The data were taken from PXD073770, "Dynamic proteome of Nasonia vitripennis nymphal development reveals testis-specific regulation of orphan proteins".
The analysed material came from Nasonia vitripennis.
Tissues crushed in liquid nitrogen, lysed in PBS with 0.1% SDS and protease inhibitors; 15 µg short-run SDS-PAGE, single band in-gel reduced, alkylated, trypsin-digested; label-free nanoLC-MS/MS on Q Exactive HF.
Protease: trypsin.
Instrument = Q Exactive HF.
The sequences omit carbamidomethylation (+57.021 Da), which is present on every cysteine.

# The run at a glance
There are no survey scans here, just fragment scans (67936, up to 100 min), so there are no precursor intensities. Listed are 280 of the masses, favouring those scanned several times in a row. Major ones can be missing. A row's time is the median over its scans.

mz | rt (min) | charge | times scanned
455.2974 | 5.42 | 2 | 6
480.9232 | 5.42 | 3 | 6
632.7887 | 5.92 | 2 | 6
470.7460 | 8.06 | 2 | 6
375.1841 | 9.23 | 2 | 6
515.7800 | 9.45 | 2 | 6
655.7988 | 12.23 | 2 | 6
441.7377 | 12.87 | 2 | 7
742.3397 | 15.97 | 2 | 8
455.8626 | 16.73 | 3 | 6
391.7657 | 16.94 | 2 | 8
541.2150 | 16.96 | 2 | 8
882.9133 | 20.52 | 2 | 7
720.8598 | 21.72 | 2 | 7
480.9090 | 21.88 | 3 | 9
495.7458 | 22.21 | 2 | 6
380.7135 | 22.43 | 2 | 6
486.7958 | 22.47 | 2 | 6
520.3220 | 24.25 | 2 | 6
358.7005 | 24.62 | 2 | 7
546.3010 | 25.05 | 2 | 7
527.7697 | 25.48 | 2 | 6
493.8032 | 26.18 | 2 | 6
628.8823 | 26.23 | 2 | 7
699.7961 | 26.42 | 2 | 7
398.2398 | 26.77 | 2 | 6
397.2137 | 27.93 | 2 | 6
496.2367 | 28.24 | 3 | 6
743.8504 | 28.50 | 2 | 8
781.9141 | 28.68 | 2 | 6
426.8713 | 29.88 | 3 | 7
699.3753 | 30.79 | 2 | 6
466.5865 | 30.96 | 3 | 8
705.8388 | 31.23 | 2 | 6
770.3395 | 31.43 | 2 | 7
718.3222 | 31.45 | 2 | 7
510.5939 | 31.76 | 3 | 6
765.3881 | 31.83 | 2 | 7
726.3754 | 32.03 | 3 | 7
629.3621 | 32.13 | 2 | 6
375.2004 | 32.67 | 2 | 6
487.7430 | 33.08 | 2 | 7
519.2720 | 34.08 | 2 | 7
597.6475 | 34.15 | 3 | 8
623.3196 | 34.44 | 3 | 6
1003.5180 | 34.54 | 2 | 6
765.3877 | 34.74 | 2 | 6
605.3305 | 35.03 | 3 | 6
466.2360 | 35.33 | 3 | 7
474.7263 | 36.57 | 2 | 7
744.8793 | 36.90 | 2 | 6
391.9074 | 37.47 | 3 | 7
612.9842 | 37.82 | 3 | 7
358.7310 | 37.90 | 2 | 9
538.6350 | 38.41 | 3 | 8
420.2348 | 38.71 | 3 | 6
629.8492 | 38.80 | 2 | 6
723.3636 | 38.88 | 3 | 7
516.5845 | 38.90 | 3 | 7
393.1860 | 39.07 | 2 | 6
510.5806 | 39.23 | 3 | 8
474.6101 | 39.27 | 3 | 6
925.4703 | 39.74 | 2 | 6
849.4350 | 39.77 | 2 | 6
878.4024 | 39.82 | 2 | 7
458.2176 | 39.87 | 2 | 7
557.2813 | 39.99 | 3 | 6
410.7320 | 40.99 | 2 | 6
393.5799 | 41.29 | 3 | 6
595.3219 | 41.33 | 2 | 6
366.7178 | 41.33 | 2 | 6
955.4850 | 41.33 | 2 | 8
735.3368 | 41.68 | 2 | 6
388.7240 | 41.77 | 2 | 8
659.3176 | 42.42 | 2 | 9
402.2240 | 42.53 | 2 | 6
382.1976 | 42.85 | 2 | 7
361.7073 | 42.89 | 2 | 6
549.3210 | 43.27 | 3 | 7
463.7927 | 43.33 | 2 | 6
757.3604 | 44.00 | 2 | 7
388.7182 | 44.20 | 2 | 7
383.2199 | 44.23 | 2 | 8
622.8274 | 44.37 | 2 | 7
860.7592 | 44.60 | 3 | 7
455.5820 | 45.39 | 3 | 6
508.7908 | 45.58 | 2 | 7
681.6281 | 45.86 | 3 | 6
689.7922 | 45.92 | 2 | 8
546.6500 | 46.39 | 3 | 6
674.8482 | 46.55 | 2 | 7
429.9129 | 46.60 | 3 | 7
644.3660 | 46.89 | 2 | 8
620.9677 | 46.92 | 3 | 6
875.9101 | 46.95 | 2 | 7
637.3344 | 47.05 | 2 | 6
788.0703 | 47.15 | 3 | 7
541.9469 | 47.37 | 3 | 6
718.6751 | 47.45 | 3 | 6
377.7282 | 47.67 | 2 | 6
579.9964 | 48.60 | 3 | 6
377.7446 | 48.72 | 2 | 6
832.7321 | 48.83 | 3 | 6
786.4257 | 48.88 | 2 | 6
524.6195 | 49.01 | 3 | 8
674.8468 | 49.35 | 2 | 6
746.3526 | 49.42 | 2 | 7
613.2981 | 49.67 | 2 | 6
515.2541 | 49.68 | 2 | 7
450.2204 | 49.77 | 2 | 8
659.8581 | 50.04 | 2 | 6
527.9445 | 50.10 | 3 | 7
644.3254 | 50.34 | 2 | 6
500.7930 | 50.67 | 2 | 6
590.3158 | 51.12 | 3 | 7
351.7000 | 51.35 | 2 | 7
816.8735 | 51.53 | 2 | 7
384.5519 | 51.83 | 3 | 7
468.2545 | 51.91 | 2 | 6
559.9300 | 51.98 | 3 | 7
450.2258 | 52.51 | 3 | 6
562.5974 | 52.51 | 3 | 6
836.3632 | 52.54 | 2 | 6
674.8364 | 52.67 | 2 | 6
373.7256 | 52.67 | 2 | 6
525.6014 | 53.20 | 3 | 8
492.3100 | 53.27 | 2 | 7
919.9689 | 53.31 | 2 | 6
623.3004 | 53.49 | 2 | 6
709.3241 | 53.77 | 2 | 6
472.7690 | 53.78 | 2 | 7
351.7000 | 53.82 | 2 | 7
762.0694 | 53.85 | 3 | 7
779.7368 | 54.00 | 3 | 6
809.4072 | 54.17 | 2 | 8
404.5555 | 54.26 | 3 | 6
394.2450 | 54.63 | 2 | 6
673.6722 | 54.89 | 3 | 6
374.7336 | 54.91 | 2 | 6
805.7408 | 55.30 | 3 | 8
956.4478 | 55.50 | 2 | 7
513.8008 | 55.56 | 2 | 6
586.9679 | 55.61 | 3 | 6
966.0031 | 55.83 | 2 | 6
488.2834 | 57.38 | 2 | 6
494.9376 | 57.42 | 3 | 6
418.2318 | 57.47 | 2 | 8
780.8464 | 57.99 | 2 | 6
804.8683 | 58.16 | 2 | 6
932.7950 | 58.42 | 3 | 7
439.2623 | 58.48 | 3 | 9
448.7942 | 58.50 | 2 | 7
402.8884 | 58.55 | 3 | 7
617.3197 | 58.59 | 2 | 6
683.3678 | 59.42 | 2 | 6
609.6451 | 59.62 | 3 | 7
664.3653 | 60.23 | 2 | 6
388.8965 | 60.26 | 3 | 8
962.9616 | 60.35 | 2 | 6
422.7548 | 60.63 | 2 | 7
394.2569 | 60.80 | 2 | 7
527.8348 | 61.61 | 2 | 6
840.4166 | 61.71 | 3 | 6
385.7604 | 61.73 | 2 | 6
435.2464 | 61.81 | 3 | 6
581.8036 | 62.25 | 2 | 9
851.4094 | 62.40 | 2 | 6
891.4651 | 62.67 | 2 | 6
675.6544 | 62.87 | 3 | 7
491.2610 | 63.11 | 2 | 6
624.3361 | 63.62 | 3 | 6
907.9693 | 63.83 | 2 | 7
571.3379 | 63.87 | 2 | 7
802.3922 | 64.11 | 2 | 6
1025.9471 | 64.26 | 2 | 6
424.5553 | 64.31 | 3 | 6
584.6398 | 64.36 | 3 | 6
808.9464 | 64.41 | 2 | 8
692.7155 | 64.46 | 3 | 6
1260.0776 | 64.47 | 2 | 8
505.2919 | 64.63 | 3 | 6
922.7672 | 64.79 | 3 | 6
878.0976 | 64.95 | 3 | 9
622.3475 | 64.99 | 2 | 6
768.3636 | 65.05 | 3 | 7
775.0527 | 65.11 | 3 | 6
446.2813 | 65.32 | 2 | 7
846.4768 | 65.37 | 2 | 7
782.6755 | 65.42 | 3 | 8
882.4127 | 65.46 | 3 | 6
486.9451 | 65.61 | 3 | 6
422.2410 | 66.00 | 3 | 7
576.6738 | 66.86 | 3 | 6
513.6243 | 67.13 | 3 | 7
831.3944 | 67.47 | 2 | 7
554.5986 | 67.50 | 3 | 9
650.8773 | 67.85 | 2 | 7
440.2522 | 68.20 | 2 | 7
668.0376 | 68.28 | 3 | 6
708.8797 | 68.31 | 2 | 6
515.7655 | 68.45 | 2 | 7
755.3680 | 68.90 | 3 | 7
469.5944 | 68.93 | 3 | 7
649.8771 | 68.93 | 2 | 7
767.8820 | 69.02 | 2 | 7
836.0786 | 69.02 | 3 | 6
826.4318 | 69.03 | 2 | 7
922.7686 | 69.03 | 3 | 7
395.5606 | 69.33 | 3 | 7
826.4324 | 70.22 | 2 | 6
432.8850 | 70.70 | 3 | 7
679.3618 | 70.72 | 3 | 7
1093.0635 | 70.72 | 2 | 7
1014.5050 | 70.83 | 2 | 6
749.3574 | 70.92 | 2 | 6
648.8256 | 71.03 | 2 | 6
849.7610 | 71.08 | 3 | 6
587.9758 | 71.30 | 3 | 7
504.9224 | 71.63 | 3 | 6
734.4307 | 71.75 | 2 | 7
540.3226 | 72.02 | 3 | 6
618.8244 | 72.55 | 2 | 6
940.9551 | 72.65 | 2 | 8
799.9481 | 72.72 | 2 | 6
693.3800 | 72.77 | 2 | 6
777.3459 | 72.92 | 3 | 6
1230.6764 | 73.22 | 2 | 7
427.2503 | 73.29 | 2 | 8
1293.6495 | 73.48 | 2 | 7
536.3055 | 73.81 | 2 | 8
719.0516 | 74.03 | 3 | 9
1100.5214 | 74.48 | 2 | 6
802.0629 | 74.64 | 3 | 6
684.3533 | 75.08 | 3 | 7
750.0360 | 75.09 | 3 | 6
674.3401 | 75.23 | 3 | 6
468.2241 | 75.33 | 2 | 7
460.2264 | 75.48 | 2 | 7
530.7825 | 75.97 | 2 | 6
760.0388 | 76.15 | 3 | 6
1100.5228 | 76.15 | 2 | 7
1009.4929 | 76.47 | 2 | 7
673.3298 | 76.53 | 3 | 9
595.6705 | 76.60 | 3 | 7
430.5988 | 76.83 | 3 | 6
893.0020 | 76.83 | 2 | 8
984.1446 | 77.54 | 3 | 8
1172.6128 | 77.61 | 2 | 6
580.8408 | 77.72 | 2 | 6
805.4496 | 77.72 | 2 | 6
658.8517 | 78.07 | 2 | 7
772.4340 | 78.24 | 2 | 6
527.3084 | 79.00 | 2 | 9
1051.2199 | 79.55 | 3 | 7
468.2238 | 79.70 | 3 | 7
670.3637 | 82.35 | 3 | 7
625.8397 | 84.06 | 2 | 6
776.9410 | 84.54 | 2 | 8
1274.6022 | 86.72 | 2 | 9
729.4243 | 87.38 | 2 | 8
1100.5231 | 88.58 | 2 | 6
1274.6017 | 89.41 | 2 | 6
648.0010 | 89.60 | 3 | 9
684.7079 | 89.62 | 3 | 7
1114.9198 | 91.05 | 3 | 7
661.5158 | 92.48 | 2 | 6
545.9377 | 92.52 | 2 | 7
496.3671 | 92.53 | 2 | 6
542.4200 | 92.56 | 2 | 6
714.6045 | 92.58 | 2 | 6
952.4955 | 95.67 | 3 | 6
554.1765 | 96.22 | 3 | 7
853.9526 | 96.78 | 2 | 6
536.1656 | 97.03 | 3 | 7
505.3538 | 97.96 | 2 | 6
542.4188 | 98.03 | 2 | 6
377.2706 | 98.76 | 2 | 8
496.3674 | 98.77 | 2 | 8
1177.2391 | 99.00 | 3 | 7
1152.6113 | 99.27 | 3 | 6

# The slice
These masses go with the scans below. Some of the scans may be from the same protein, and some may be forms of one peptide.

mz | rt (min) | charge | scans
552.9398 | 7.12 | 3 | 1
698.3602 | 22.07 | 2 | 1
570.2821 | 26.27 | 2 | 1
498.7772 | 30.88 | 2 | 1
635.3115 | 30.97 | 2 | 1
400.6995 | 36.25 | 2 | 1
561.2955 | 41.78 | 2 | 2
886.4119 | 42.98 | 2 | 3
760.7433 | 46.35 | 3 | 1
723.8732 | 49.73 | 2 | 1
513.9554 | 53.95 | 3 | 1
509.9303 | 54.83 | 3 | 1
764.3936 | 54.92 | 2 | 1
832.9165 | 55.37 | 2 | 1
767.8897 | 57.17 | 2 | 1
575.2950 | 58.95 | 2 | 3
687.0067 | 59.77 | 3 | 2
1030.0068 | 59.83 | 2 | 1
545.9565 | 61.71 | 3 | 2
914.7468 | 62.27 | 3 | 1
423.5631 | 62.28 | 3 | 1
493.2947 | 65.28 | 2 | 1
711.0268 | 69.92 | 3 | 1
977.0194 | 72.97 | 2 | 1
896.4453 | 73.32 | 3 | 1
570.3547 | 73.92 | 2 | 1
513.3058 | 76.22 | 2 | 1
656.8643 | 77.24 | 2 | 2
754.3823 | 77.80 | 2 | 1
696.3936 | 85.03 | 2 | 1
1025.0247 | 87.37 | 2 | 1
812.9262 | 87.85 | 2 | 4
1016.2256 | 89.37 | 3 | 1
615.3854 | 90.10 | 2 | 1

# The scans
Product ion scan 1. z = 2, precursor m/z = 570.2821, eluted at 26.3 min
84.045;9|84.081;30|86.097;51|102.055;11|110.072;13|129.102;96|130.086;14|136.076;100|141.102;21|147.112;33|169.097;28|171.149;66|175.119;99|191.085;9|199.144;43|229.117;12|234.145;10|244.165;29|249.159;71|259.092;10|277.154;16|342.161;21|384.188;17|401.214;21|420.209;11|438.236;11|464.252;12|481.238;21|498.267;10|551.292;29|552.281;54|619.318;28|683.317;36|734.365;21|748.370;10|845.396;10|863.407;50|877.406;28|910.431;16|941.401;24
Putative peptide: YLETNVGSEK
Estimated confidence: highly likely
Could also be: none
From: Aminopeptidase (A0A7M7QKC8)
What each peak is: y1 147.112; y4 420.209; y7 734.365; y8 863.407; b2 277.154; y1-18 129.102; y1-17 130.086; y8-18 845.396; a2 249.159; immonium E-18 84.045; immonium K-17 84.081; immonium L/I 86.097; immonium E 102.055; immonium Y 136.076

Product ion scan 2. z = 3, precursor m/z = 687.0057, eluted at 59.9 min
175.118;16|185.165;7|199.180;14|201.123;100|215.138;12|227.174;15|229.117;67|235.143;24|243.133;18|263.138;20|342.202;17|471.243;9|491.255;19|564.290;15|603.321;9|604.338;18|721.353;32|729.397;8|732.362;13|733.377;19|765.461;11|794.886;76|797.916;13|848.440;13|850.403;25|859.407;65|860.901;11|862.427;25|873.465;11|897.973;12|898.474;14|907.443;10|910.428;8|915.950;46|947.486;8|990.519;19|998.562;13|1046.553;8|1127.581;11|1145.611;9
Putative peptide: DLLEFANEHKEELGSATR
Estimated confidence: almost certain
Could also be: none
From: Aminopeptidase (A0A7M7QKC8)
What each peak is: y1 175.118; y5 491.255; y6 604.338; y7 733.377; y8 862.427; y9 990.519; y10 1127.581; y10(2+) 564.290; y13(2+) 721.353; y14(2+) 794.886; y15(2+) 859.407; y16(2+) 915.950; b2 229.117; b3 342.202; b4 471.243; y15-18(2+) 850.403; y16-17(2+) 907.443; a2 201.123; int. LL-28 199.180; int. LE-28 215.138; int. LL 227.174; int. LE 243.133

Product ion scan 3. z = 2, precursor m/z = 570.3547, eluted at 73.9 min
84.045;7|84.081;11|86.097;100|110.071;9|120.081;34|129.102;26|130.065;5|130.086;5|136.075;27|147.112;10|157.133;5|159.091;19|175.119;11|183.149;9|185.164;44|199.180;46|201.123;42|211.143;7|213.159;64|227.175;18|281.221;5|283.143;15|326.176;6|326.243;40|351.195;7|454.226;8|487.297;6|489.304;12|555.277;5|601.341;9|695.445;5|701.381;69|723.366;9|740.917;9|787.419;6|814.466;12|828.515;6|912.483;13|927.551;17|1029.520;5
Putative peptide: VLLIPDLQTK
Estimated confidence: almost certain
Could also be: none
From: Vacuolar protein sorting-associated protein 13 (A0A7M7PW82)
What each peak is: y1 147.112; y4 489.304; y6 701.381; y6(2+) 351.195; y7 814.466; y8 927.551; b2 213.159; b3 326.243; y1-18 129.102; y1-17 130.086; a2 185.164; int. IP-28 183.149; int. LL-28 199.180; int. IP 211.143; int. LL 227.175; int. PDLQ 454.226; int. PDLQT 555.277; immonium Q-17 84.045; immonium K-17 84.081; immonium L/I 86.097
Probable co-eluting peptide: DLPLKLNQWNNVVR/3 at m/z 570.33, with y1 175.119; y4 487.297; y5 601.341; y6 787.419; y8 1029.520

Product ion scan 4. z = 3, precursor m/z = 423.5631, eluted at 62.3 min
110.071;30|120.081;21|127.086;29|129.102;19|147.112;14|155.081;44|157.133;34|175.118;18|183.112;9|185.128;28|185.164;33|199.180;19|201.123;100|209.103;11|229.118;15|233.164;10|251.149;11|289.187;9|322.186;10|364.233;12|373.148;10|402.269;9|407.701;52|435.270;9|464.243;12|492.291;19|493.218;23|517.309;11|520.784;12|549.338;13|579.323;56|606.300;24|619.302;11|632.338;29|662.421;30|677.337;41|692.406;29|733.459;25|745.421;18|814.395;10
Putative peptide: DLLLHALGCTR
Estimated confidence: almost certain
Could also be: none
From: Aminopeptidase (A0A7M7QKC8)
What each peak is: y1 175.118; y4 493.218; y5 606.300; y6 677.337; y7 814.395; y7(2+) 407.701; y8(2+) 464.243; y9(2+) 520.784; b2 229.118; a2 201.123; int. LHA 322.186; int. LLH 364.233; int. LLHA 435.270; immonium H 110.071
Probable co-eluting peptide: IALFIAAK/2 at m/z 423.78, with y1 147.112; b2 185.128; y3 289.187; y4 402.269; y5 549.338; y6 662.421; y7 733.459

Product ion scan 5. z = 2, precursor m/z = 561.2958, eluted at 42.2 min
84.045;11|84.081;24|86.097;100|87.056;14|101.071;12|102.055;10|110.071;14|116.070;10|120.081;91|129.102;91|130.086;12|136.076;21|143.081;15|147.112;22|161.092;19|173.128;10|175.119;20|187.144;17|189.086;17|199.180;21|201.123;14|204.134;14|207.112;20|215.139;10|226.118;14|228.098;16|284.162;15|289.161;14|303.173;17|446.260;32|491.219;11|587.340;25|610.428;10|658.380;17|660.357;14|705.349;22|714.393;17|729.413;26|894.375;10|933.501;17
Putative peptide: STGFAAPTEIK
Estimated confidence: almost certain
Could also be: none
From: Nucleoporin Nup159/Nup146 N-terminal domain-containing protein (100122342, A0A7M7G792)
What each peak is: y1 147.112; y5 587.340; y6 658.380; y7 729.413; y9 933.501; b2 189.086; y1-18 129.102; y1-17 130.086; b3-18 228.098; a2 161.092; int. AA 143.081; immonium E-18 84.045; immonium K-17 84.081; immonium L/I 86.097; immonium E 102.055; immonium F 120.081

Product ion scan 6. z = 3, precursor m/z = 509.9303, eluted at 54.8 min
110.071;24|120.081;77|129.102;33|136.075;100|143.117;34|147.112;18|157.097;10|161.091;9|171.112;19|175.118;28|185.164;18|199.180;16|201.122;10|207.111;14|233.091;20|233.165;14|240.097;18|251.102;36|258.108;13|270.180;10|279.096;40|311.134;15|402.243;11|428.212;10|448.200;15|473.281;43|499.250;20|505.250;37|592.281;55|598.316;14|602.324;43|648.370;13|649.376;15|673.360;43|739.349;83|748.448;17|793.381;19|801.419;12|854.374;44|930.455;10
Putative peptide: AVEQAVEQAEANIR
Estimated confidence: almost certain
Could also be: none
From: Aminopeptidase (A0A7M7QKC8)
What each peak is: y1 175.118; y3 402.243; y4 473.281; y5 602.324; y6 673.360; y7 801.419; y8 930.455; b2 171.112; b4 428.212; b5 499.250; b6 598.316; a2 143.117

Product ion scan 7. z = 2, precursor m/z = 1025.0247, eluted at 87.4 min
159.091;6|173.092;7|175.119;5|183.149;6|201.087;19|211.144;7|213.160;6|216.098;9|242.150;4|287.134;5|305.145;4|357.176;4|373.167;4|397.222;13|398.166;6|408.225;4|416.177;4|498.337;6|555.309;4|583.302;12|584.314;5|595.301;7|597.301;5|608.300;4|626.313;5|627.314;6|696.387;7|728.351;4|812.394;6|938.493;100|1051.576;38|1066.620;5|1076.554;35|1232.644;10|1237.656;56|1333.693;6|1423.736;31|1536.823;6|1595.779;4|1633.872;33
Putative peptide: AESQPLWWIPLTYTTSR
Estimated confidence: almost certain
Could also be: none
From: Aminopeptidase (A0A7M7QKC8)
What each peak is: y1 175.119; y5 627.314; y6 728.351; y8 938.493; y9 1051.576; y10 1237.656; y11 1423.736; y12 1536.823; y13 1633.872; b2 201.087; b4 416.177; b6 626.313; b7 812.394; b4-18 398.166; b6-18 608.300; a2 173.092; int. PL-28 183.149; int. PL 211.144; int. SQ 216.098; int. WW 373.167; int. PLW 397.222; int. PLWW 583.302; int. PLWWI 696.387; immonium W 159.091
Probable co-eluting peptide: VILQDFTGVPAVVDFAAMR/2 at m/z 1025.05, with b2 213.160; y5 595.301; y10 1076.554; y12 1232.644; y13 1333.693; y15 1595.779

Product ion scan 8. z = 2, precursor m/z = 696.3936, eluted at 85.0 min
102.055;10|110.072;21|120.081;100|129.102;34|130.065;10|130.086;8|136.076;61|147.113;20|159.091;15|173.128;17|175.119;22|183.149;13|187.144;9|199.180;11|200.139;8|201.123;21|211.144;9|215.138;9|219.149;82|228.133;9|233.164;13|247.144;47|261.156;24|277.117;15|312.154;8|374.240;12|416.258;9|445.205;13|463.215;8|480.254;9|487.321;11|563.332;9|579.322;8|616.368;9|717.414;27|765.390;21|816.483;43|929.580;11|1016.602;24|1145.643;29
Putative peptide: VFESIVTELLNK
Estimated confidence: almost certain
Could also be: none
From: Vacuolar protein sorting-associated protein 13 (A0A7M7PW82)
What each peak is: y1 147.113; y2 261.156; y3 374.240; y4 487.321; y5 616.368; y6 717.414; y7 816.483; y9 1016.602; y10 1145.643; b2 247.144; b4 463.215; y1-18 129.102; y1-17 130.086; b4-18 445.205; a2 219.149; int. SI-28 173.128; int. LN-28 200.139; int. SI 201.123; int. LN 228.133; int. FE 277.117; immonium E 102.055; immonium F 120.081

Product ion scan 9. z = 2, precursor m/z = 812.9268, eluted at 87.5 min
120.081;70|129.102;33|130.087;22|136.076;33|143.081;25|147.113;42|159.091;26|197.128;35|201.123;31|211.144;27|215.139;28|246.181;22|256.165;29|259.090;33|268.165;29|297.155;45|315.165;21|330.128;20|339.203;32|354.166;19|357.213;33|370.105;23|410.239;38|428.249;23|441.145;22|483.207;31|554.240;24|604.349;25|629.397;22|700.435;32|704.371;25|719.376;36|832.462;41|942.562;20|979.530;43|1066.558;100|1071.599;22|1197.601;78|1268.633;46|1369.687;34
Putative peptide: AALTAMSFLDNMLVK
Estimated confidence: almost certain
Could also be: none
From: Aminopeptidase (A0A7M7QKC8)
What each peak is: y1 147.113; y2 246.181; y5 604.349; y6 719.376; y7 832.462; y8 979.530; y9 1066.558; y10 1197.601; y11 1268.633; y12 1369.687; b2 143.081; b3 256.165; b4 357.213; b5 428.249; y1-18 129.102; y1-17 130.087; b4-18 339.203; b5-18 410.239; int. LT-18 197.128; int. LT 215.139; immonium F 120.081

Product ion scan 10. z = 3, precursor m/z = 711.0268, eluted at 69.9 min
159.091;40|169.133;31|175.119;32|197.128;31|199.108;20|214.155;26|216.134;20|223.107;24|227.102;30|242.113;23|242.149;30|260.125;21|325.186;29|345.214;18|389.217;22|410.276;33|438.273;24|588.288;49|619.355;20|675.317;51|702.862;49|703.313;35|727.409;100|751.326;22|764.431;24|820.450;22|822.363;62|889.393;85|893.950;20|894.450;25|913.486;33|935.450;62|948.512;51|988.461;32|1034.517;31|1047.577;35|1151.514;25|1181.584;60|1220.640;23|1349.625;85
Putative peptide: ESKPVAGLPTYVWDHFER
Estimated confidence: highly likely
Could also be: none
From: Aminopeptidase (A0A7M7QKC8)
What each peak is: y1 175.119; y4 588.288; y5 703.313; y6 889.393; y7 988.461; y8 1151.514; y10 1349.625; y10(2+) 675.317; y15(2+) 893.950; b8-18 764.431; int. PVAG 325.186; int. PVAGL 438.273; immonium W 159.091; y15(2+) iso1 894.450
Probable co-eluting peptide: QLFVIAEEVCSK/2 at m/z 711.87, with b2 242.149; b3 389.217; y6 751.326; y7 822.363; y8 935.450; y9 1034.517; y10 1181.584

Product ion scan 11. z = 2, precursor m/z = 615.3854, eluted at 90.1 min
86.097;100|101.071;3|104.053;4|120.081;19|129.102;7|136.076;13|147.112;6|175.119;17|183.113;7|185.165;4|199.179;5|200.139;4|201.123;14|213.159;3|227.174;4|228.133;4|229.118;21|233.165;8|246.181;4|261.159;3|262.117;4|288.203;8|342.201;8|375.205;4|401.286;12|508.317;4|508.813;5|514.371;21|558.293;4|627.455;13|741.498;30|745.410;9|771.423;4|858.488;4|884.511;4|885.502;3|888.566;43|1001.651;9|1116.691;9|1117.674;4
Putative peptide: LDIFNLIIIR
Estimated confidence: almost certain
Could also be: none
From: Vacuolar protein sorting-associated protein 13 (A0A7M7PW82)
What each peak is: y1 175.119; y2 288.203; y3 401.286; y4 514.371; y5 627.455; y6 741.498; y7 888.566; y8 1001.651; b2 229.118; b3 342.201; a2 201.123; int. LI-28 199.179; int. NL-28 200.139; int. LI 227.174; int. NL 228.133; int. IF-28 233.165; int. IF 261.159; int. FN 262.117; int. IFN 375.205; immonium L/I 86.097; immonium F 120.081
Probable co-eluting peptide: LTLKAEDLVLGDVVEVK/3 at m/z 614.36, with y1 147.112; y2 246.181; y7 745.410; b7 771.423; y8 858.488; b8 884.511

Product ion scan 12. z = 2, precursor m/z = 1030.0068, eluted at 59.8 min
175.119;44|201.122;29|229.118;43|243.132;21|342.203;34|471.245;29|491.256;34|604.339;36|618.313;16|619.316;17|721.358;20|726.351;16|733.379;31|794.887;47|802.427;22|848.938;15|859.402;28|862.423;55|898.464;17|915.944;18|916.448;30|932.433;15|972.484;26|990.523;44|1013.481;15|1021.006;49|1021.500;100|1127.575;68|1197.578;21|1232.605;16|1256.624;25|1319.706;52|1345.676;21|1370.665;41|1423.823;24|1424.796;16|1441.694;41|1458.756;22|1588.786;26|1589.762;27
Same neutral mass as scan 2, in a different charge state and at about the same time. The peaks in common include that scan's y7, y8, y9, y10, y13(2+), y14(2+), y15(2+) and y16(2+).
Putative peptide: DLLEFANEHKEELGSATR
Estimated confidence: almost certain
Could also be: none
From: Aminopeptidase (A0A7M7QKC8)
What each peak is: y1 175.119; y5 491.256; y6 604.339; y7 733.379; y8 862.423; y9 990.523; y10 1127.575; y11 1256.624; y12 1370.665; y13 1441.694; y13(2+) 721.358; y14 1588.786; y14(2+) 794.887; y15(2+) 859.402; y16(2+) 915.944; y17(2+) 972.484; b2 229.118; b3 342.203; b4 471.245; b5 618.313; b8 932.433; b10 1197.578; a2 201.122; prec-18(2+) 1021.006; prec-17(2+) 1021.500; int. LE 243.132; y16(2+) iso1 916.448

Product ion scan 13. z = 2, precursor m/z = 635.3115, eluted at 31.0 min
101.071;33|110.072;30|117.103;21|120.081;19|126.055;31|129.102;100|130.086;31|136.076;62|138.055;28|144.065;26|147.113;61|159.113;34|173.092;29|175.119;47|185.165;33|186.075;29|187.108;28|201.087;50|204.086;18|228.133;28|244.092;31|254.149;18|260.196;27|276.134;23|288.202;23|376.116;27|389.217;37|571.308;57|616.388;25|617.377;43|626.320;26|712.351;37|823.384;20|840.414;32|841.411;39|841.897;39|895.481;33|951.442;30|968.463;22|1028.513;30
Putative peptide: EAVQQSDYSLK at M+2
Estimated confidence: almost certain
Could also be: none
From: Aminopeptidase (A0A7M7QKC8)
What each peak is: y1 147.113; y2 260.196; y6 712.351; y7 840.414; y8 968.463; b2 201.087; y1-18 129.102; y1-17 130.086; y7-17 823.384; y8-17 951.442; a2 173.092; immonium Q 101.071; immonium Y 136.076; y7 iso1 841.411

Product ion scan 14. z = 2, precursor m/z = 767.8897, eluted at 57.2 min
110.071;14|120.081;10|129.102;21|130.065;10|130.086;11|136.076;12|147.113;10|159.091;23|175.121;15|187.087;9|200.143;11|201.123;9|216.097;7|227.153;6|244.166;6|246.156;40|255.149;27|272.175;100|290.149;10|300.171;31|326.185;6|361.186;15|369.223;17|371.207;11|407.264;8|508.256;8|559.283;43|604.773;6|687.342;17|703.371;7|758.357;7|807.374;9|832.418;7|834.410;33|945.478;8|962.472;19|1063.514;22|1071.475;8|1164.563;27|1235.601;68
Putative peptide: WIATTQFQPTDAR
Estimated confidence: almost certain
Could also be: none
From: Aminopeptidase (A0A7M7QKC8)
What each peak is: y1 175.121; y2 246.156; y3 361.186; y5 559.283; y6 687.342; y7 834.410; y8 962.472; y9 1063.514; y10 1164.563; y11 1235.601; b2 300.171; b3 371.207; a2 272.175; immonium F 120.081; immonium W 159.091

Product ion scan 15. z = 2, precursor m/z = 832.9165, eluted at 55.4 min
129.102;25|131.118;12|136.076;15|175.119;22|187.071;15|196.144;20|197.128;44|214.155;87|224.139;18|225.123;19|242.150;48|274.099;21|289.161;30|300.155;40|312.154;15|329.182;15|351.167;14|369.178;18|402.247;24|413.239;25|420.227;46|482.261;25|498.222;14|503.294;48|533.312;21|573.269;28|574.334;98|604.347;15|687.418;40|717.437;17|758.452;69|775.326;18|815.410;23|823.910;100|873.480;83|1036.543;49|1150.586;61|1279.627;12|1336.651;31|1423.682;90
Putative peptide: QLSGENYDAIATINR
Estimated confidence: almost certain
Could also be: none
From: Aminopeptidase (A0A7M7QKC8)
What each peak is: y1 175.119; y2 289.161; y3 402.247; y4 503.294; y5 574.334; y6 687.418; y7 758.452; y8 873.480; y9 1036.543; y10 1150.586; y11 1279.627; y12 1336.651; y13 1423.682; b2 242.150; b3 329.182; b2-18 224.139; b2-17 225.123; b3-17 312.154; b4-17 369.178; b5-17 498.222; b7-17 775.326; a2 214.155; prec-18(2+) 823.910; int. GE 187.071; int. DAI 300.155; immonium Y 136.076

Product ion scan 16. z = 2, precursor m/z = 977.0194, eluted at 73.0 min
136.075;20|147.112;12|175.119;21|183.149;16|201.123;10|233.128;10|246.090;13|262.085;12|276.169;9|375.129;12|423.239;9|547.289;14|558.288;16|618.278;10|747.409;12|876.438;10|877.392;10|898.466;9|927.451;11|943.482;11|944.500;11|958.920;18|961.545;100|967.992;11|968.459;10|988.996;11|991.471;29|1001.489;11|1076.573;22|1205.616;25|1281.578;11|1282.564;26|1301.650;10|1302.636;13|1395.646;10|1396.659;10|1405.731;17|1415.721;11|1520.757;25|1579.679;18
Putative peptide: VGFKDSLEDPQLTVFTR at M+1
Estimated confidence: almost certain
Could also be: none
From: Aminopeptidase (A0A7M7QKC8)
What each peak is: y1 175.119; y2 276.169; y3 423.239; y8 961.545; y9 1076.573; y10 1205.616; y12 1405.731; y13 1520.757; y15(2+) 898.466; b5 547.289; b7 747.409; b8 876.438; b9 991.471; prec-17(2+) 967.992; int. SL 201.123

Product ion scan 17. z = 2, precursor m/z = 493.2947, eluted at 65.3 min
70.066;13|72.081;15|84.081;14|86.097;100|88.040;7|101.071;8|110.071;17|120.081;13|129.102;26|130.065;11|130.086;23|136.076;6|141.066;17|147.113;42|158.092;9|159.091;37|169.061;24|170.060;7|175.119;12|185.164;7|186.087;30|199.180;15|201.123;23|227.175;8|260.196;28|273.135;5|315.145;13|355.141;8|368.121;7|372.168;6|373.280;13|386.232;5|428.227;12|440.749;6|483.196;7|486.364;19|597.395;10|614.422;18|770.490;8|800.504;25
Putative peptide: ANWQLIIK
Estimated confidence: almost certain
Could also be: none
From: Aminopeptidase (A0A7M7QKC8)
What each peak is: y1 147.113; y2 260.196; y3 373.280; y4 486.364; y5 614.422; y6 800.504; b2 186.087; b3 372.168; y1-18 129.102; y1-17 130.086; y5-17 597.395; b2-17 169.061; b3-17 355.141; b4-17 483.196; a2 158.092; int. LI-28 199.180; int. LI 227.175; int. WQ 315.145; int. WQL 428.227; immonium K-17 84.081; immonium L/I 86.097; immonium Q 101.071; immonium W 159.091

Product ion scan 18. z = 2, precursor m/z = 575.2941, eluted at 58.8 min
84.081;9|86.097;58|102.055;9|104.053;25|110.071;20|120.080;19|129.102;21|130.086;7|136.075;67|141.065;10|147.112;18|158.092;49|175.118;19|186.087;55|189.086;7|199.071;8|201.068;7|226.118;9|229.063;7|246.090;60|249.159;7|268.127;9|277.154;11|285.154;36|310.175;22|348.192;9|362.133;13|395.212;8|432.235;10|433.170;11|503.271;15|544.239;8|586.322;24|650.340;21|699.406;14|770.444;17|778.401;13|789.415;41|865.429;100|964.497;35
Putative peptide: NAVSQFAAWR
Estimated confidence: almost certain
Could also be: none
From: Aminopeptidase (A0A7M7QKC8)
What each peak is: y1 175.118; y3 432.235; y4 503.271; y5 650.340; y6 778.401; y7 865.429; y8 964.497; b2 186.087; b3 285.154; b3-17 268.127; a2 158.092; immonium F 120.080

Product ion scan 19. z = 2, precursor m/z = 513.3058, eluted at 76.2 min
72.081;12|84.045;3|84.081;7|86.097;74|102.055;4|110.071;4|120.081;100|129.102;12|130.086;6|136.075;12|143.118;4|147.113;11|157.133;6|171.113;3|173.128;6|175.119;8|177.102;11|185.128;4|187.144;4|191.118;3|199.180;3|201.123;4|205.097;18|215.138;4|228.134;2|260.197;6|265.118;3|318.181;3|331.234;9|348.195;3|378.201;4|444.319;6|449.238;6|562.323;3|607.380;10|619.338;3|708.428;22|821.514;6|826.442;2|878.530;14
Putative peptide: FGLTYLALK
Estimated confidence: almost certain
Could also be: none
From: Vacuolar protein sorting-associated protein 13 (A0A7M7PW82)
What each peak is: y1 147.113; y2 260.197; y3 331.234; y4 444.319; y5 607.380; y6 708.428; y7 821.514; y8 878.530; b2 205.097; b3 318.181; y1-18 129.102; y1-17 130.086; a2 177.102; int. GL-28 143.118; int. LA-28 157.133; int. GL 171.113; int. LA 185.128; int. LT-28 187.144; int. LT 215.138; int. TY 265.118; int. LTY 378.201; int. TYLA 449.238; immonium K-17 84.081; immonium L/I 86.097; immonium F 120.081; immonium Y 136.075

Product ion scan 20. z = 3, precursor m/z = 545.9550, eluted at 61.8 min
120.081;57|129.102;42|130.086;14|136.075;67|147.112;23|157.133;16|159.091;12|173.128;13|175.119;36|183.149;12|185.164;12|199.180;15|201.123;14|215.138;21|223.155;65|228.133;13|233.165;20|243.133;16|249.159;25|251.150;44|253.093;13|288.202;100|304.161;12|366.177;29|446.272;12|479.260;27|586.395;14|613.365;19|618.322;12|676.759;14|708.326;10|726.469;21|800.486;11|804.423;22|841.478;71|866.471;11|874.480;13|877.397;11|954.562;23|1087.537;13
Putative peptide: YLDWALTDNAGIRK
Estimated confidence: about even
Could also be: none
From: Aminopeptidase (A0A7M7QKC8), if the peptide is right
What each peak is: y1 147.112; y8 874.480; y1-18 129.102; y1-17 130.086; a2 249.159; immonium Y 136.075; immonium W 159.091
Probable co-eluting peptide: HIDLPIDIR/2 at m/z 546.31, with y1 175.119; b2 251.150; y2 288.202; b3 366.177; b4 479.260; y5 613.365; b7 804.423; y7 841.478; y8 954.562

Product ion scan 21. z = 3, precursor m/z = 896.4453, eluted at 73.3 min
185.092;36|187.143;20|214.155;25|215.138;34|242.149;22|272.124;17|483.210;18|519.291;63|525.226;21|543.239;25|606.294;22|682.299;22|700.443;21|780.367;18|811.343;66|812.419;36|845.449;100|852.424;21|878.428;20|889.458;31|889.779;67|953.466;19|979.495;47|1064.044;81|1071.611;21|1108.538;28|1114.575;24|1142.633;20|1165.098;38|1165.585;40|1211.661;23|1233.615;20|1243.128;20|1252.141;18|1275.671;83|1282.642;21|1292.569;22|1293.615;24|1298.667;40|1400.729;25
Putative peptide: SPSSTTPFSSFGTKPSFVPSAAPQFK
Estimated confidence: highly likely
Could also be: none
From: Nucleoporin Nup159/Nup146 N-terminal domain-containing protein (100122342, A0A7M7G792)
What each peak is: y4 519.291; y8 845.449; y12 1275.671; y20(2+) 1064.044; y21(2+) 1114.575; y22(2+) 1165.098; y24(2+) 1252.141; b2 185.092; b3 272.124; y17-18(2+) 889.458; y24-18(2+) 1243.128; b6-18 543.239

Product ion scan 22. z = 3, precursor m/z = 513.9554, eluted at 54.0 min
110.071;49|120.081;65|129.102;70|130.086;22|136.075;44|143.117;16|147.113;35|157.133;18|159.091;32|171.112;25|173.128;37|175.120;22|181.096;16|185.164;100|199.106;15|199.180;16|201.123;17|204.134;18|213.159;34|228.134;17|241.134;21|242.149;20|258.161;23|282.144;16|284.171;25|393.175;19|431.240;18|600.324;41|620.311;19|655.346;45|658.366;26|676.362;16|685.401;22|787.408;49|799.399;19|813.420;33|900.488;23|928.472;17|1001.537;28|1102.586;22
Putative peptide: VLQPTTLEVQFHK
Estimated confidence: almost certain
Could also be: none
From: Vacuolar protein sorting-associated protein 13 (A0A7M7PW82)
What each peak is: y1 147.113; y2 284.171; y3 431.240; y5 658.366; y6 787.408; y7 900.488; y8 1001.537; y9 1102.586; y10(2+) 600.324; b2 213.159; y1-18 129.102; y1-17 130.086; y11-18(2+) 655.346; a2 185.164; int. PT-28 171.112; int. PT-18 181.096; int. PT 199.106; int. VQ 228.134; int. LQ 242.149; immonium H 110.071; immonium F 120.081

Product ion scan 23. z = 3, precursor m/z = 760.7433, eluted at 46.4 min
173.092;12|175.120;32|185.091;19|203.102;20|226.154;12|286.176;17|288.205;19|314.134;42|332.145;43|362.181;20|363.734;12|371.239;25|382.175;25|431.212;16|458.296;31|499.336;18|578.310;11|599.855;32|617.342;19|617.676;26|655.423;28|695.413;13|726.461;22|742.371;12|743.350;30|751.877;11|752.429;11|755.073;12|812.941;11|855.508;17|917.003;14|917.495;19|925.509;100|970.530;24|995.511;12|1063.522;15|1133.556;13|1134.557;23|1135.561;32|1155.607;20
Putative peptide: TTEVPKLENLGQDEAGVKPVR
Estimated confidence: almost certain
Could also be: none
From: Vacuolar protein sorting-associated protein 13 (A0A7M7PW82)
What each peak is: y1 175.120; y3 371.239; y4 499.336; y6 655.423; y7 726.461; y7(2+) 363.734; y8 855.508; y9 970.530; y11 1155.607; y11(2+) 578.310; y15(2+) 812.941; y17(2+) 925.509; b2 203.102; b3 332.145; b4 431.212; y17-17(2+) 917.003; b2-18 185.091; b3-18 314.134; b9-17 995.511; prec-17(3+) 755.073; int. PK 226.154

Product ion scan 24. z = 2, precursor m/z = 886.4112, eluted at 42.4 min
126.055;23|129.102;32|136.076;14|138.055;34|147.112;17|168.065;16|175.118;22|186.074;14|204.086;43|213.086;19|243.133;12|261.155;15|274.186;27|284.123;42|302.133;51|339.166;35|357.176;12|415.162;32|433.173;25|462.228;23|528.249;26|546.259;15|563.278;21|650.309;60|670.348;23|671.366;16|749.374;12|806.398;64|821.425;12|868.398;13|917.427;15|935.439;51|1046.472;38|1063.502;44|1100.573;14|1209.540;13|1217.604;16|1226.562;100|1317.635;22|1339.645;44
Putative peptide: ETAMLYQEGVSTSNNK
Estimated confidence: almost certain
Could also be: none
From: Aminopeptidase (A0A7M7QKC8)
What each peak is: y1 147.112; y2 261.155; y4 462.228; y5 563.278; y6 650.309; y7 749.374; y8 806.398; y9 935.439; y10 1063.502; y11 1226.562; y12 1339.645; b3 302.133; b4 433.173; b5 546.259; b11 1209.540; y1-18 129.102; y9-18 917.427; y10-17 1046.472; b2-18 213.086; b3-18 284.123; b4-18 415.162; b5-18 528.249; immonium Y 136.076

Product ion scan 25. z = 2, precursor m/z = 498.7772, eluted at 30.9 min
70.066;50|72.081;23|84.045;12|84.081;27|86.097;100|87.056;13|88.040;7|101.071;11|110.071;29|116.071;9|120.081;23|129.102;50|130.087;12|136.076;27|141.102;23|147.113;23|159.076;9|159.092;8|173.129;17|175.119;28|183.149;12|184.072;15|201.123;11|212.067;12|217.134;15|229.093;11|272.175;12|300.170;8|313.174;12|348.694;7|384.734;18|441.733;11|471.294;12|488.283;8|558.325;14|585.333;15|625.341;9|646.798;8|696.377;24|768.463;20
Putative peptide: NNPISPNLK
Estimated confidence: almost certain
Could also be: none
From: Aminopeptidase (A0A7M7QKC8)
What each peak is: y1 147.113; y4 471.294; y5 558.325; y7 768.463; y7(2+) 384.734; b2 229.093; y1-18 129.102; y1-17 130.087; b2-17 212.067; a1 87.056; immonium P 70.066; immonium K-17 84.081; immonium L/I 86.097

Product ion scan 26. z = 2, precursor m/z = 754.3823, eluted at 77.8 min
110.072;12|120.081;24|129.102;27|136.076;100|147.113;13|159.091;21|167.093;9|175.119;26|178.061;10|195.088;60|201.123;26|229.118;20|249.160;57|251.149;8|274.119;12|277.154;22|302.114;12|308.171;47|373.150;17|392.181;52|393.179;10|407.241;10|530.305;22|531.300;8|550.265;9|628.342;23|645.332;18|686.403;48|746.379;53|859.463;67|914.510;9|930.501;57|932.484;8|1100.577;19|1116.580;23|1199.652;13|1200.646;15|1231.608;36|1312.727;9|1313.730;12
Putative peptide: YLDWALTDNAGIR
Estimated confidence: almost certain
Could also be: none
From: Aminopeptidase (A0A7M7QKC8)
What each peak is: y1 175.119; y5 530.305; y6 645.332; y7 746.379; y8 859.463; y9 930.501; y10 1116.580; y11 1231.608; b2 277.154; b3 392.181; a2 249.160; int. LD-28 201.123; int. LD 229.118; int. DW-28 274.119; int. DW 302.114; int. DWA 373.150; immonium Y 136.076; immonium W 159.091
Probable co-eluting peptide: GHLVADLDPLGIMR/2 at m/z 753.91, with b2 195.088; b3 308.171; b4 407.241; y6 686.403; y8 914.510; y10 1100.577; y11 1199.652; y12 1312.727

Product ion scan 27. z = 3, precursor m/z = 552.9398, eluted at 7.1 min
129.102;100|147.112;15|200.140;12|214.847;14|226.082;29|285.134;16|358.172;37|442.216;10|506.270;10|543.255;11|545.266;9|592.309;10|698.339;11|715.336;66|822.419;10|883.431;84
Putative peptide: ENQTTAKPAPNDQNK at M+1
Estimated confidence: highly likely
Could also be: none
From: Nucleoporin Nup159/Nup146 N-terminal domain-containing protein (100122342, A0A7M7G792)
What each peak is: y1 147.112; y6 715.336; y6(2+) 358.172; y8 883.431; y8(2+) 442.216; y9(2+) 506.270; y11(2+) 592.309; b13(2+) 698.339; y1-18 129.102; b2-18 226.082; int. AK 200.140

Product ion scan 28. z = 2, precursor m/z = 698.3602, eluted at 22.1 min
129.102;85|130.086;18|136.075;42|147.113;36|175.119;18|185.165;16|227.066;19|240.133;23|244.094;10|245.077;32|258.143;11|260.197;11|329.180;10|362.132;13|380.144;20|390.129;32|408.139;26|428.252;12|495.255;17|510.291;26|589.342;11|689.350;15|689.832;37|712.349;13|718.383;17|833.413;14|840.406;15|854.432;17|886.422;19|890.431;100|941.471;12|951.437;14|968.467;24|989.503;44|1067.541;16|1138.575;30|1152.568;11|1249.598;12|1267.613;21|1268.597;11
Putative peptide: KEAVQQSDYSLK
Estimated confidence: almost certain
Could also be: none
From: Aminopeptidase (A0A7M7QKC8)
What each peak is: y1 147.113; y2 260.197; y4 510.291; y6 712.349; y7 840.406; y8 968.467; y9 1067.541; y10 1138.575; y11 1267.613; b2 258.143; b3 329.180; b4 428.252; b8 886.422; b11 1249.598; y1-18 129.102; y1-17 130.086; y8-17 951.437; b2-18 240.133; prec-18(2+) 689.350; immonium Y 136.075

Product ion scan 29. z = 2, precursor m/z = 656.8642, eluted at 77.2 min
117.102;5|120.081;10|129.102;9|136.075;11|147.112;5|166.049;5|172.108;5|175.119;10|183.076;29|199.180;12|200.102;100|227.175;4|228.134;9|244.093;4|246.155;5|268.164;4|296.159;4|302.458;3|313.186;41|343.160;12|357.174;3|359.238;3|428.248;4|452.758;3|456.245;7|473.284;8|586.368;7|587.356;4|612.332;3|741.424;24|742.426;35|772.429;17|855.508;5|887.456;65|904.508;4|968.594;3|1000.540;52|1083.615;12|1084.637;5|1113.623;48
Putative peptide: AQLIDDALNLAR
Estimated confidence: almost certain
Could also be: none
From: Aminopeptidase (A0A7M7QKC8)
What each peak is: y1 175.119; y2 246.155; y3 359.238; y4 473.284; y5 586.368; y7 772.429; y8 887.456; y9 1000.540; y10 1113.623; b2 200.102; b3 313.186; b2-17 183.076; b3-17 296.159; a2 172.108; int. LI-28 199.180; int. LI 227.175; int. LN 228.134

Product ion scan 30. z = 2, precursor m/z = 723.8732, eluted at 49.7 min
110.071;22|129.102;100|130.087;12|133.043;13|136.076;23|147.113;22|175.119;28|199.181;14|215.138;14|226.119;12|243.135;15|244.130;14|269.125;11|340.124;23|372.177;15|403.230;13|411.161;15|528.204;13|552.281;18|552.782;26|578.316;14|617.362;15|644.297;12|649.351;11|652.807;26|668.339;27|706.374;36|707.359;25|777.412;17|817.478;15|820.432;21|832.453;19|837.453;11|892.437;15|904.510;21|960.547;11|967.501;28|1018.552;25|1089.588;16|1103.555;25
Putative peptide: GGAGNANSSLTILDR at M+1
Estimated confidence: almost certain
Could also be: none
From: Nucleoporin Nup159/Nup146 N-terminal domain-containing protein (100122342, A0A7M7G792)
What each peak is: y1 175.119; y3 403.230; y5 617.362; y7 817.478; y8 904.510; y9 1018.552; y10 1089.588; b5-17 340.124; b6-17 411.161

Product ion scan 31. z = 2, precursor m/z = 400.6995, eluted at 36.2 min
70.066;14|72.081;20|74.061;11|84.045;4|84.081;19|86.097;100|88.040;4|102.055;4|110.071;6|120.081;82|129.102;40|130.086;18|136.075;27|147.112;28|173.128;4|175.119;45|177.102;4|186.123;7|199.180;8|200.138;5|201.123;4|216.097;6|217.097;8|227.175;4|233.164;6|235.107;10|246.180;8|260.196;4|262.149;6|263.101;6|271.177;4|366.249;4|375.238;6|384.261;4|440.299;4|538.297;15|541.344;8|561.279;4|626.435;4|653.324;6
Putative peptide: none found

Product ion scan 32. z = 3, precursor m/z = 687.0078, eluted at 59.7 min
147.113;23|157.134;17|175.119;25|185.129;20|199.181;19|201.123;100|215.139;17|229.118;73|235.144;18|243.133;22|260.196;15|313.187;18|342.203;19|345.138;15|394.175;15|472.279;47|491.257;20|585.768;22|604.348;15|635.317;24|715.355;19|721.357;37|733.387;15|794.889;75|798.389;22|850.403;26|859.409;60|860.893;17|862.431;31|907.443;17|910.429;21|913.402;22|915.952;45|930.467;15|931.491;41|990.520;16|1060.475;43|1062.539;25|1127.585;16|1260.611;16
The same neutral mass as scan 12, in a different charge state and at about the same time. Recurring here: that scan's y7, y8, y9, y10, y13(2+), y14(2+), y15(2+) and y16(2+).
Putative peptide: DLLEFANEHKEELGSATR
Estimated confidence: almost certain
Could also be: none
From: Aminopeptidase (A0A7M7QKC8)
What each peak is: y1 175.119; y5 491.257; y6 604.348; y7 733.387; y8 862.431; y9 990.520; y10 1127.585; y13(2+) 721.357; y14(2+) 794.889; y15(2+) 859.409; y16(2+) 915.952; b2 229.118; b3 342.203; y15-18(2+) 850.403; y16-17(2+) 907.443; a2 201.123; int. LE-28 215.139; int. LE 243.133
Probable co-eluting peptide: LAQFDYGALCSK/2 at m/z 686.83, with y1 147.113; b2 185.129; b3 313.187; y3 394.175; y6 635.317; y9 1060.475

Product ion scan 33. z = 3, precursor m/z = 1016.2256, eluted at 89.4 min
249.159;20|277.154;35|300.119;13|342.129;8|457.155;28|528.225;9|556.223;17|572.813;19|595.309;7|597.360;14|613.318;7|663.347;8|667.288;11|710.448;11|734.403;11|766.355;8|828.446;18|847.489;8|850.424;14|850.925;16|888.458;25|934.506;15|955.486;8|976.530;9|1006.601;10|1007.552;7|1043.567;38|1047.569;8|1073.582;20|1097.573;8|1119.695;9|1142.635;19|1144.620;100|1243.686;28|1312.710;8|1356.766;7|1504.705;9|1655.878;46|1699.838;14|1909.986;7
Putative peptide: LLEGLAIVQSIPLPEDDVPAELTQASLSK
Estimated confidence: highly likely
Could also be: none
From: Vacuolar protein sorting-associated protein 13 (A0A7M7PW82)
What each peak is: y7 734.403; y8 847.489; y9 976.530; y10 1047.569; y11 1144.620; y11(2+) 572.813; y12 1243.686; y16 1699.838; y16(2+) 850.424; y18 1909.986; y18(2+) 955.486; b6 597.360; b7 710.448; b10-18 1006.601; int. PED 342.129; int. PEDD 457.155; int. PEDDV 556.223; y16(2+) iso1 850.925

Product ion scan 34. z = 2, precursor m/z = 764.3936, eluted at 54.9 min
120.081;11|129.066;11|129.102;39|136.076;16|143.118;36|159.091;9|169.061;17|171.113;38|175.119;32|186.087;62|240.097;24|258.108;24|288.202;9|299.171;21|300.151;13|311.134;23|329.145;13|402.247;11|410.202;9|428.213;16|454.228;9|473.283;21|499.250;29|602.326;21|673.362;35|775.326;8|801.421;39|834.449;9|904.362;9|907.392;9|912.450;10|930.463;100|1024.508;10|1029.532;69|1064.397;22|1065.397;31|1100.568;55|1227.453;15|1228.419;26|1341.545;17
Same neutral mass as scan 6, at another charge and at about the same time. The peaks in common include that scan's b5, y1, y3, y4, y5, y6, y7 and y8.
Putative peptide: AVEQAVEQAEANIR
Estimated confidence: almost certain
Could also be: none
From: Aminopeptidase (A0A7M7QKC8)
What each peak is: y1 175.119; y2 288.202; y3 402.247; y4 473.283; y5 602.326; y6 673.362; y7 801.421; y8 930.463; y9 1029.532; y10 1100.568; b2 171.113; b4 428.213; b5 499.250; y8-18 912.450; b4-18 410.202; a2 143.118; int. AN 186.087; int. EQ-18 240.097; int. EQ 258.108; int. QAV 299.171; int. EQA-18 311.134; int. EQA 329.145

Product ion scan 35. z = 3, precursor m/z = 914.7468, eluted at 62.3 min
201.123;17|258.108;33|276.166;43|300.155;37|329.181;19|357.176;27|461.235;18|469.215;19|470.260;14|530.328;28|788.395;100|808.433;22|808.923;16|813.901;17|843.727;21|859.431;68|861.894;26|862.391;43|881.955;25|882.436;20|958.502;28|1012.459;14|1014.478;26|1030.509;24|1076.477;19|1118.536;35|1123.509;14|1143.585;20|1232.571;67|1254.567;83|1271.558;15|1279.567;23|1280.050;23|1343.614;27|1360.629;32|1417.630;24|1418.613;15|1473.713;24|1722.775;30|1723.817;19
Putative peptide: AIDYQENSVPAHYPETYEMIDTR
Estimated confidence: highly likely
Could also be: none
From: Vacuolar protein sorting-associated protein 13 (A0A7M7PW82)
What each peak is: y2 276.166; y10 1254.567; y11 1417.630; y14 1722.775; y14(2+) 861.894; y18(2+) 1076.477; y21(2+) 1279.567; b3 300.155; int. PAHY 469.215; y14(2+) iso1 862.391
Probable co-eluting peptide: AADVLQNCVAPMVQDAK/2 at m/z 915.45, with b3 258.108; b4 357.176; y4 461.235; b5 470.260; y7 788.395; y8 859.431; y9 958.502; y10 1118.536; y11 1232.571; y12 1360.629; y13 1473.713

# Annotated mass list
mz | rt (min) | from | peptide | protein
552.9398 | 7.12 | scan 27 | ENQTTAKPAPNDQNK at M+1 | Nucleoporin Nup159/Nup146 N-terminal domain-containing protein (A0A7M7G792)
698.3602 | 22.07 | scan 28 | KEAVQQSDYSLK | Aminopeptidase (A0A7M7QKC8)
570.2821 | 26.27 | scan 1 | YLETNVGSEK | Aminopeptidase (A0A7M7QKC8)
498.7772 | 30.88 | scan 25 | NNPISPNLK | Aminopeptidase (A0A7M7QKC8)
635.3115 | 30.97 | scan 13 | EAVQQSDYSLK at M+2 | Aminopeptidase (A0A7M7QKC8)
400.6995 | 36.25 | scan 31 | unknown | -
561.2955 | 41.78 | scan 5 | STGFAAPTEIK | Nucleoporin Nup159/Nup146 N-terminal domain-containing protein (A0A7M7G792)
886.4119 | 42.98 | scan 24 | ETAMLYQEGVSTSNNK | Aminopeptidase (A0A7M7QKC8)
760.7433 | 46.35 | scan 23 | TTEVPKLENLGQDEAGVKPVR | Vacuolar protein sorting-associated protein 13 (A0A7M7PW82)
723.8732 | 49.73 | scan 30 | GGAGNANSSLTILDR at M+1 | Nucleoporin Nup159/Nup146 N-terminal domain-containing protein (A0A7M7G792)
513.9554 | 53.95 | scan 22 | VLQPTTLEVQFHK | Vacuolar protein sorting-associated protein 13 (A0A7M7PW82)
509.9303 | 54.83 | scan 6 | AVEQAVEQAEANIR | Aminopeptidase (A0A7M7QKC8)
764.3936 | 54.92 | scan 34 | AVEQAVEQAEANIR | Aminopeptidase (A0A7M7QKC8)
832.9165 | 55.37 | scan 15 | QLSGENYDAIATINR | Aminopeptidase (A0A7M7QKC8)
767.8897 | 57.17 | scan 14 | WIATTQFQPTDAR | Aminopeptidase (A0A7M7QKC8)
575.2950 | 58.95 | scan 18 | NAVSQFAAWR | Aminopeptidase (A0A7M7QKC8)
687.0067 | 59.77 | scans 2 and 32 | DLLEFANEHKEELGSATR | Aminopeptidase (A0A7M7QKC8)
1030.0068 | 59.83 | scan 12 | DLLEFANEHKEELGSATR | Aminopeptidase (A0A7M7QKC8)
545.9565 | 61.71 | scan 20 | YLDWALTDNAGIRK (uncertain) | Aminopeptidase (A0A7M7QKC8), if the peptide is right
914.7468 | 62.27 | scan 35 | AIDYQENSVPAHYPETYEMIDTR | Vacuolar protein sorting-associated protein 13 (A0A7M7PW82)
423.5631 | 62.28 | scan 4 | DLLLHALGCTR | Aminopeptidase (A0A7M7QKC8)
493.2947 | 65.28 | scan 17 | ANWQLIIK | Aminopeptidase (A0A7M7QKC8)
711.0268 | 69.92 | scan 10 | ESKPVAGLPTYVWDHFER | Aminopeptidase (A0A7M7QKC8)
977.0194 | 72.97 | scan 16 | VGFKDSLEDPQLTVFTR at M+1 | Aminopeptidase (A0A7M7QKC8)
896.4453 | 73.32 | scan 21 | SPSSTTPFSSFGTKPSFVPSAAPQFK | Nucleoporin Nup159/Nup146 N-terminal domain-containing protein (A0A7M7G792)
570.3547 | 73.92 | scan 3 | VLLIPDLQTK | Vacuolar protein sorting-associated protein 13 (A0A7M7PW82)
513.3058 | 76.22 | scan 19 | FGLTYLALK | Vacuolar protein sorting-associated protein 13 (A0A7M7PW82)
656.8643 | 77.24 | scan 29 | AQLIDDALNLAR | Aminopeptidase (A0A7M7QKC8)
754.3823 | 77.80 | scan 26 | YLDWALTDNAGIR | Aminopeptidase (A0A7M7QKC8)
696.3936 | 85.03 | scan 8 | VFESIVTELLNK | Vacuolar protein sorting-associated protein 13 (A0A7M7PW82)
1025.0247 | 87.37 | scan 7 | AESQPLWWIPLTYTTSR | Aminopeptidase (A0A7M7QKC8)
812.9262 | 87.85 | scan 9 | AALTAMSFLDNMLVK | Aminopeptidase (A0A7M7QKC8)
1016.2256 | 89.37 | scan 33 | LLEGLAIVQSIPLPEDDVPAELTQASLSK | Vacuolar protein sorting-associated protein 13 (A0A7M7PW82)
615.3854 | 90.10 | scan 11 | LDIFNLIIIR | Vacuolar protein sorting-associated protein 13 (A0A7M7PW82)

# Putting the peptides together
- Scans 1, 2, 4, 6, 7, 9, 10, 12, 13, 14, 15, 16, 17, 18, 24, 25, 26, 28, 29, 32 and 34: 18 peptides of Aminopeptidase (A0A7M7QKC8). These scans cover residues 239-251, 287-304, 336-347, 392-407, 604-620, 669-703, 730-744, 766-782, 800-809, 817-825, 848-868, 876-888 and 950-981 of its 999 residues. Scan 20 may belong here too.
- Scans 3, 8, 11, 19, 22, 23, 33 and 35: 8 peptides of Vacuolar protein sorting-associated protein 13 (A0A7M7PW82). These scans cover residues 2-13, 398-407, 471-493, 757-769, 799-827, 1434-1442, 1480-1500 and 3310-3319 of its 3335 residues.
- Scans 5, 21, 27 and 30: 4 peptides of Nucleoporin Nup159/Nup146 N-terminal domain-containing protein (100122342, A0A7M7G792). These scans cover residues 481-491, 779-793, 932-957 and 1012-1026 of its 1767 residues.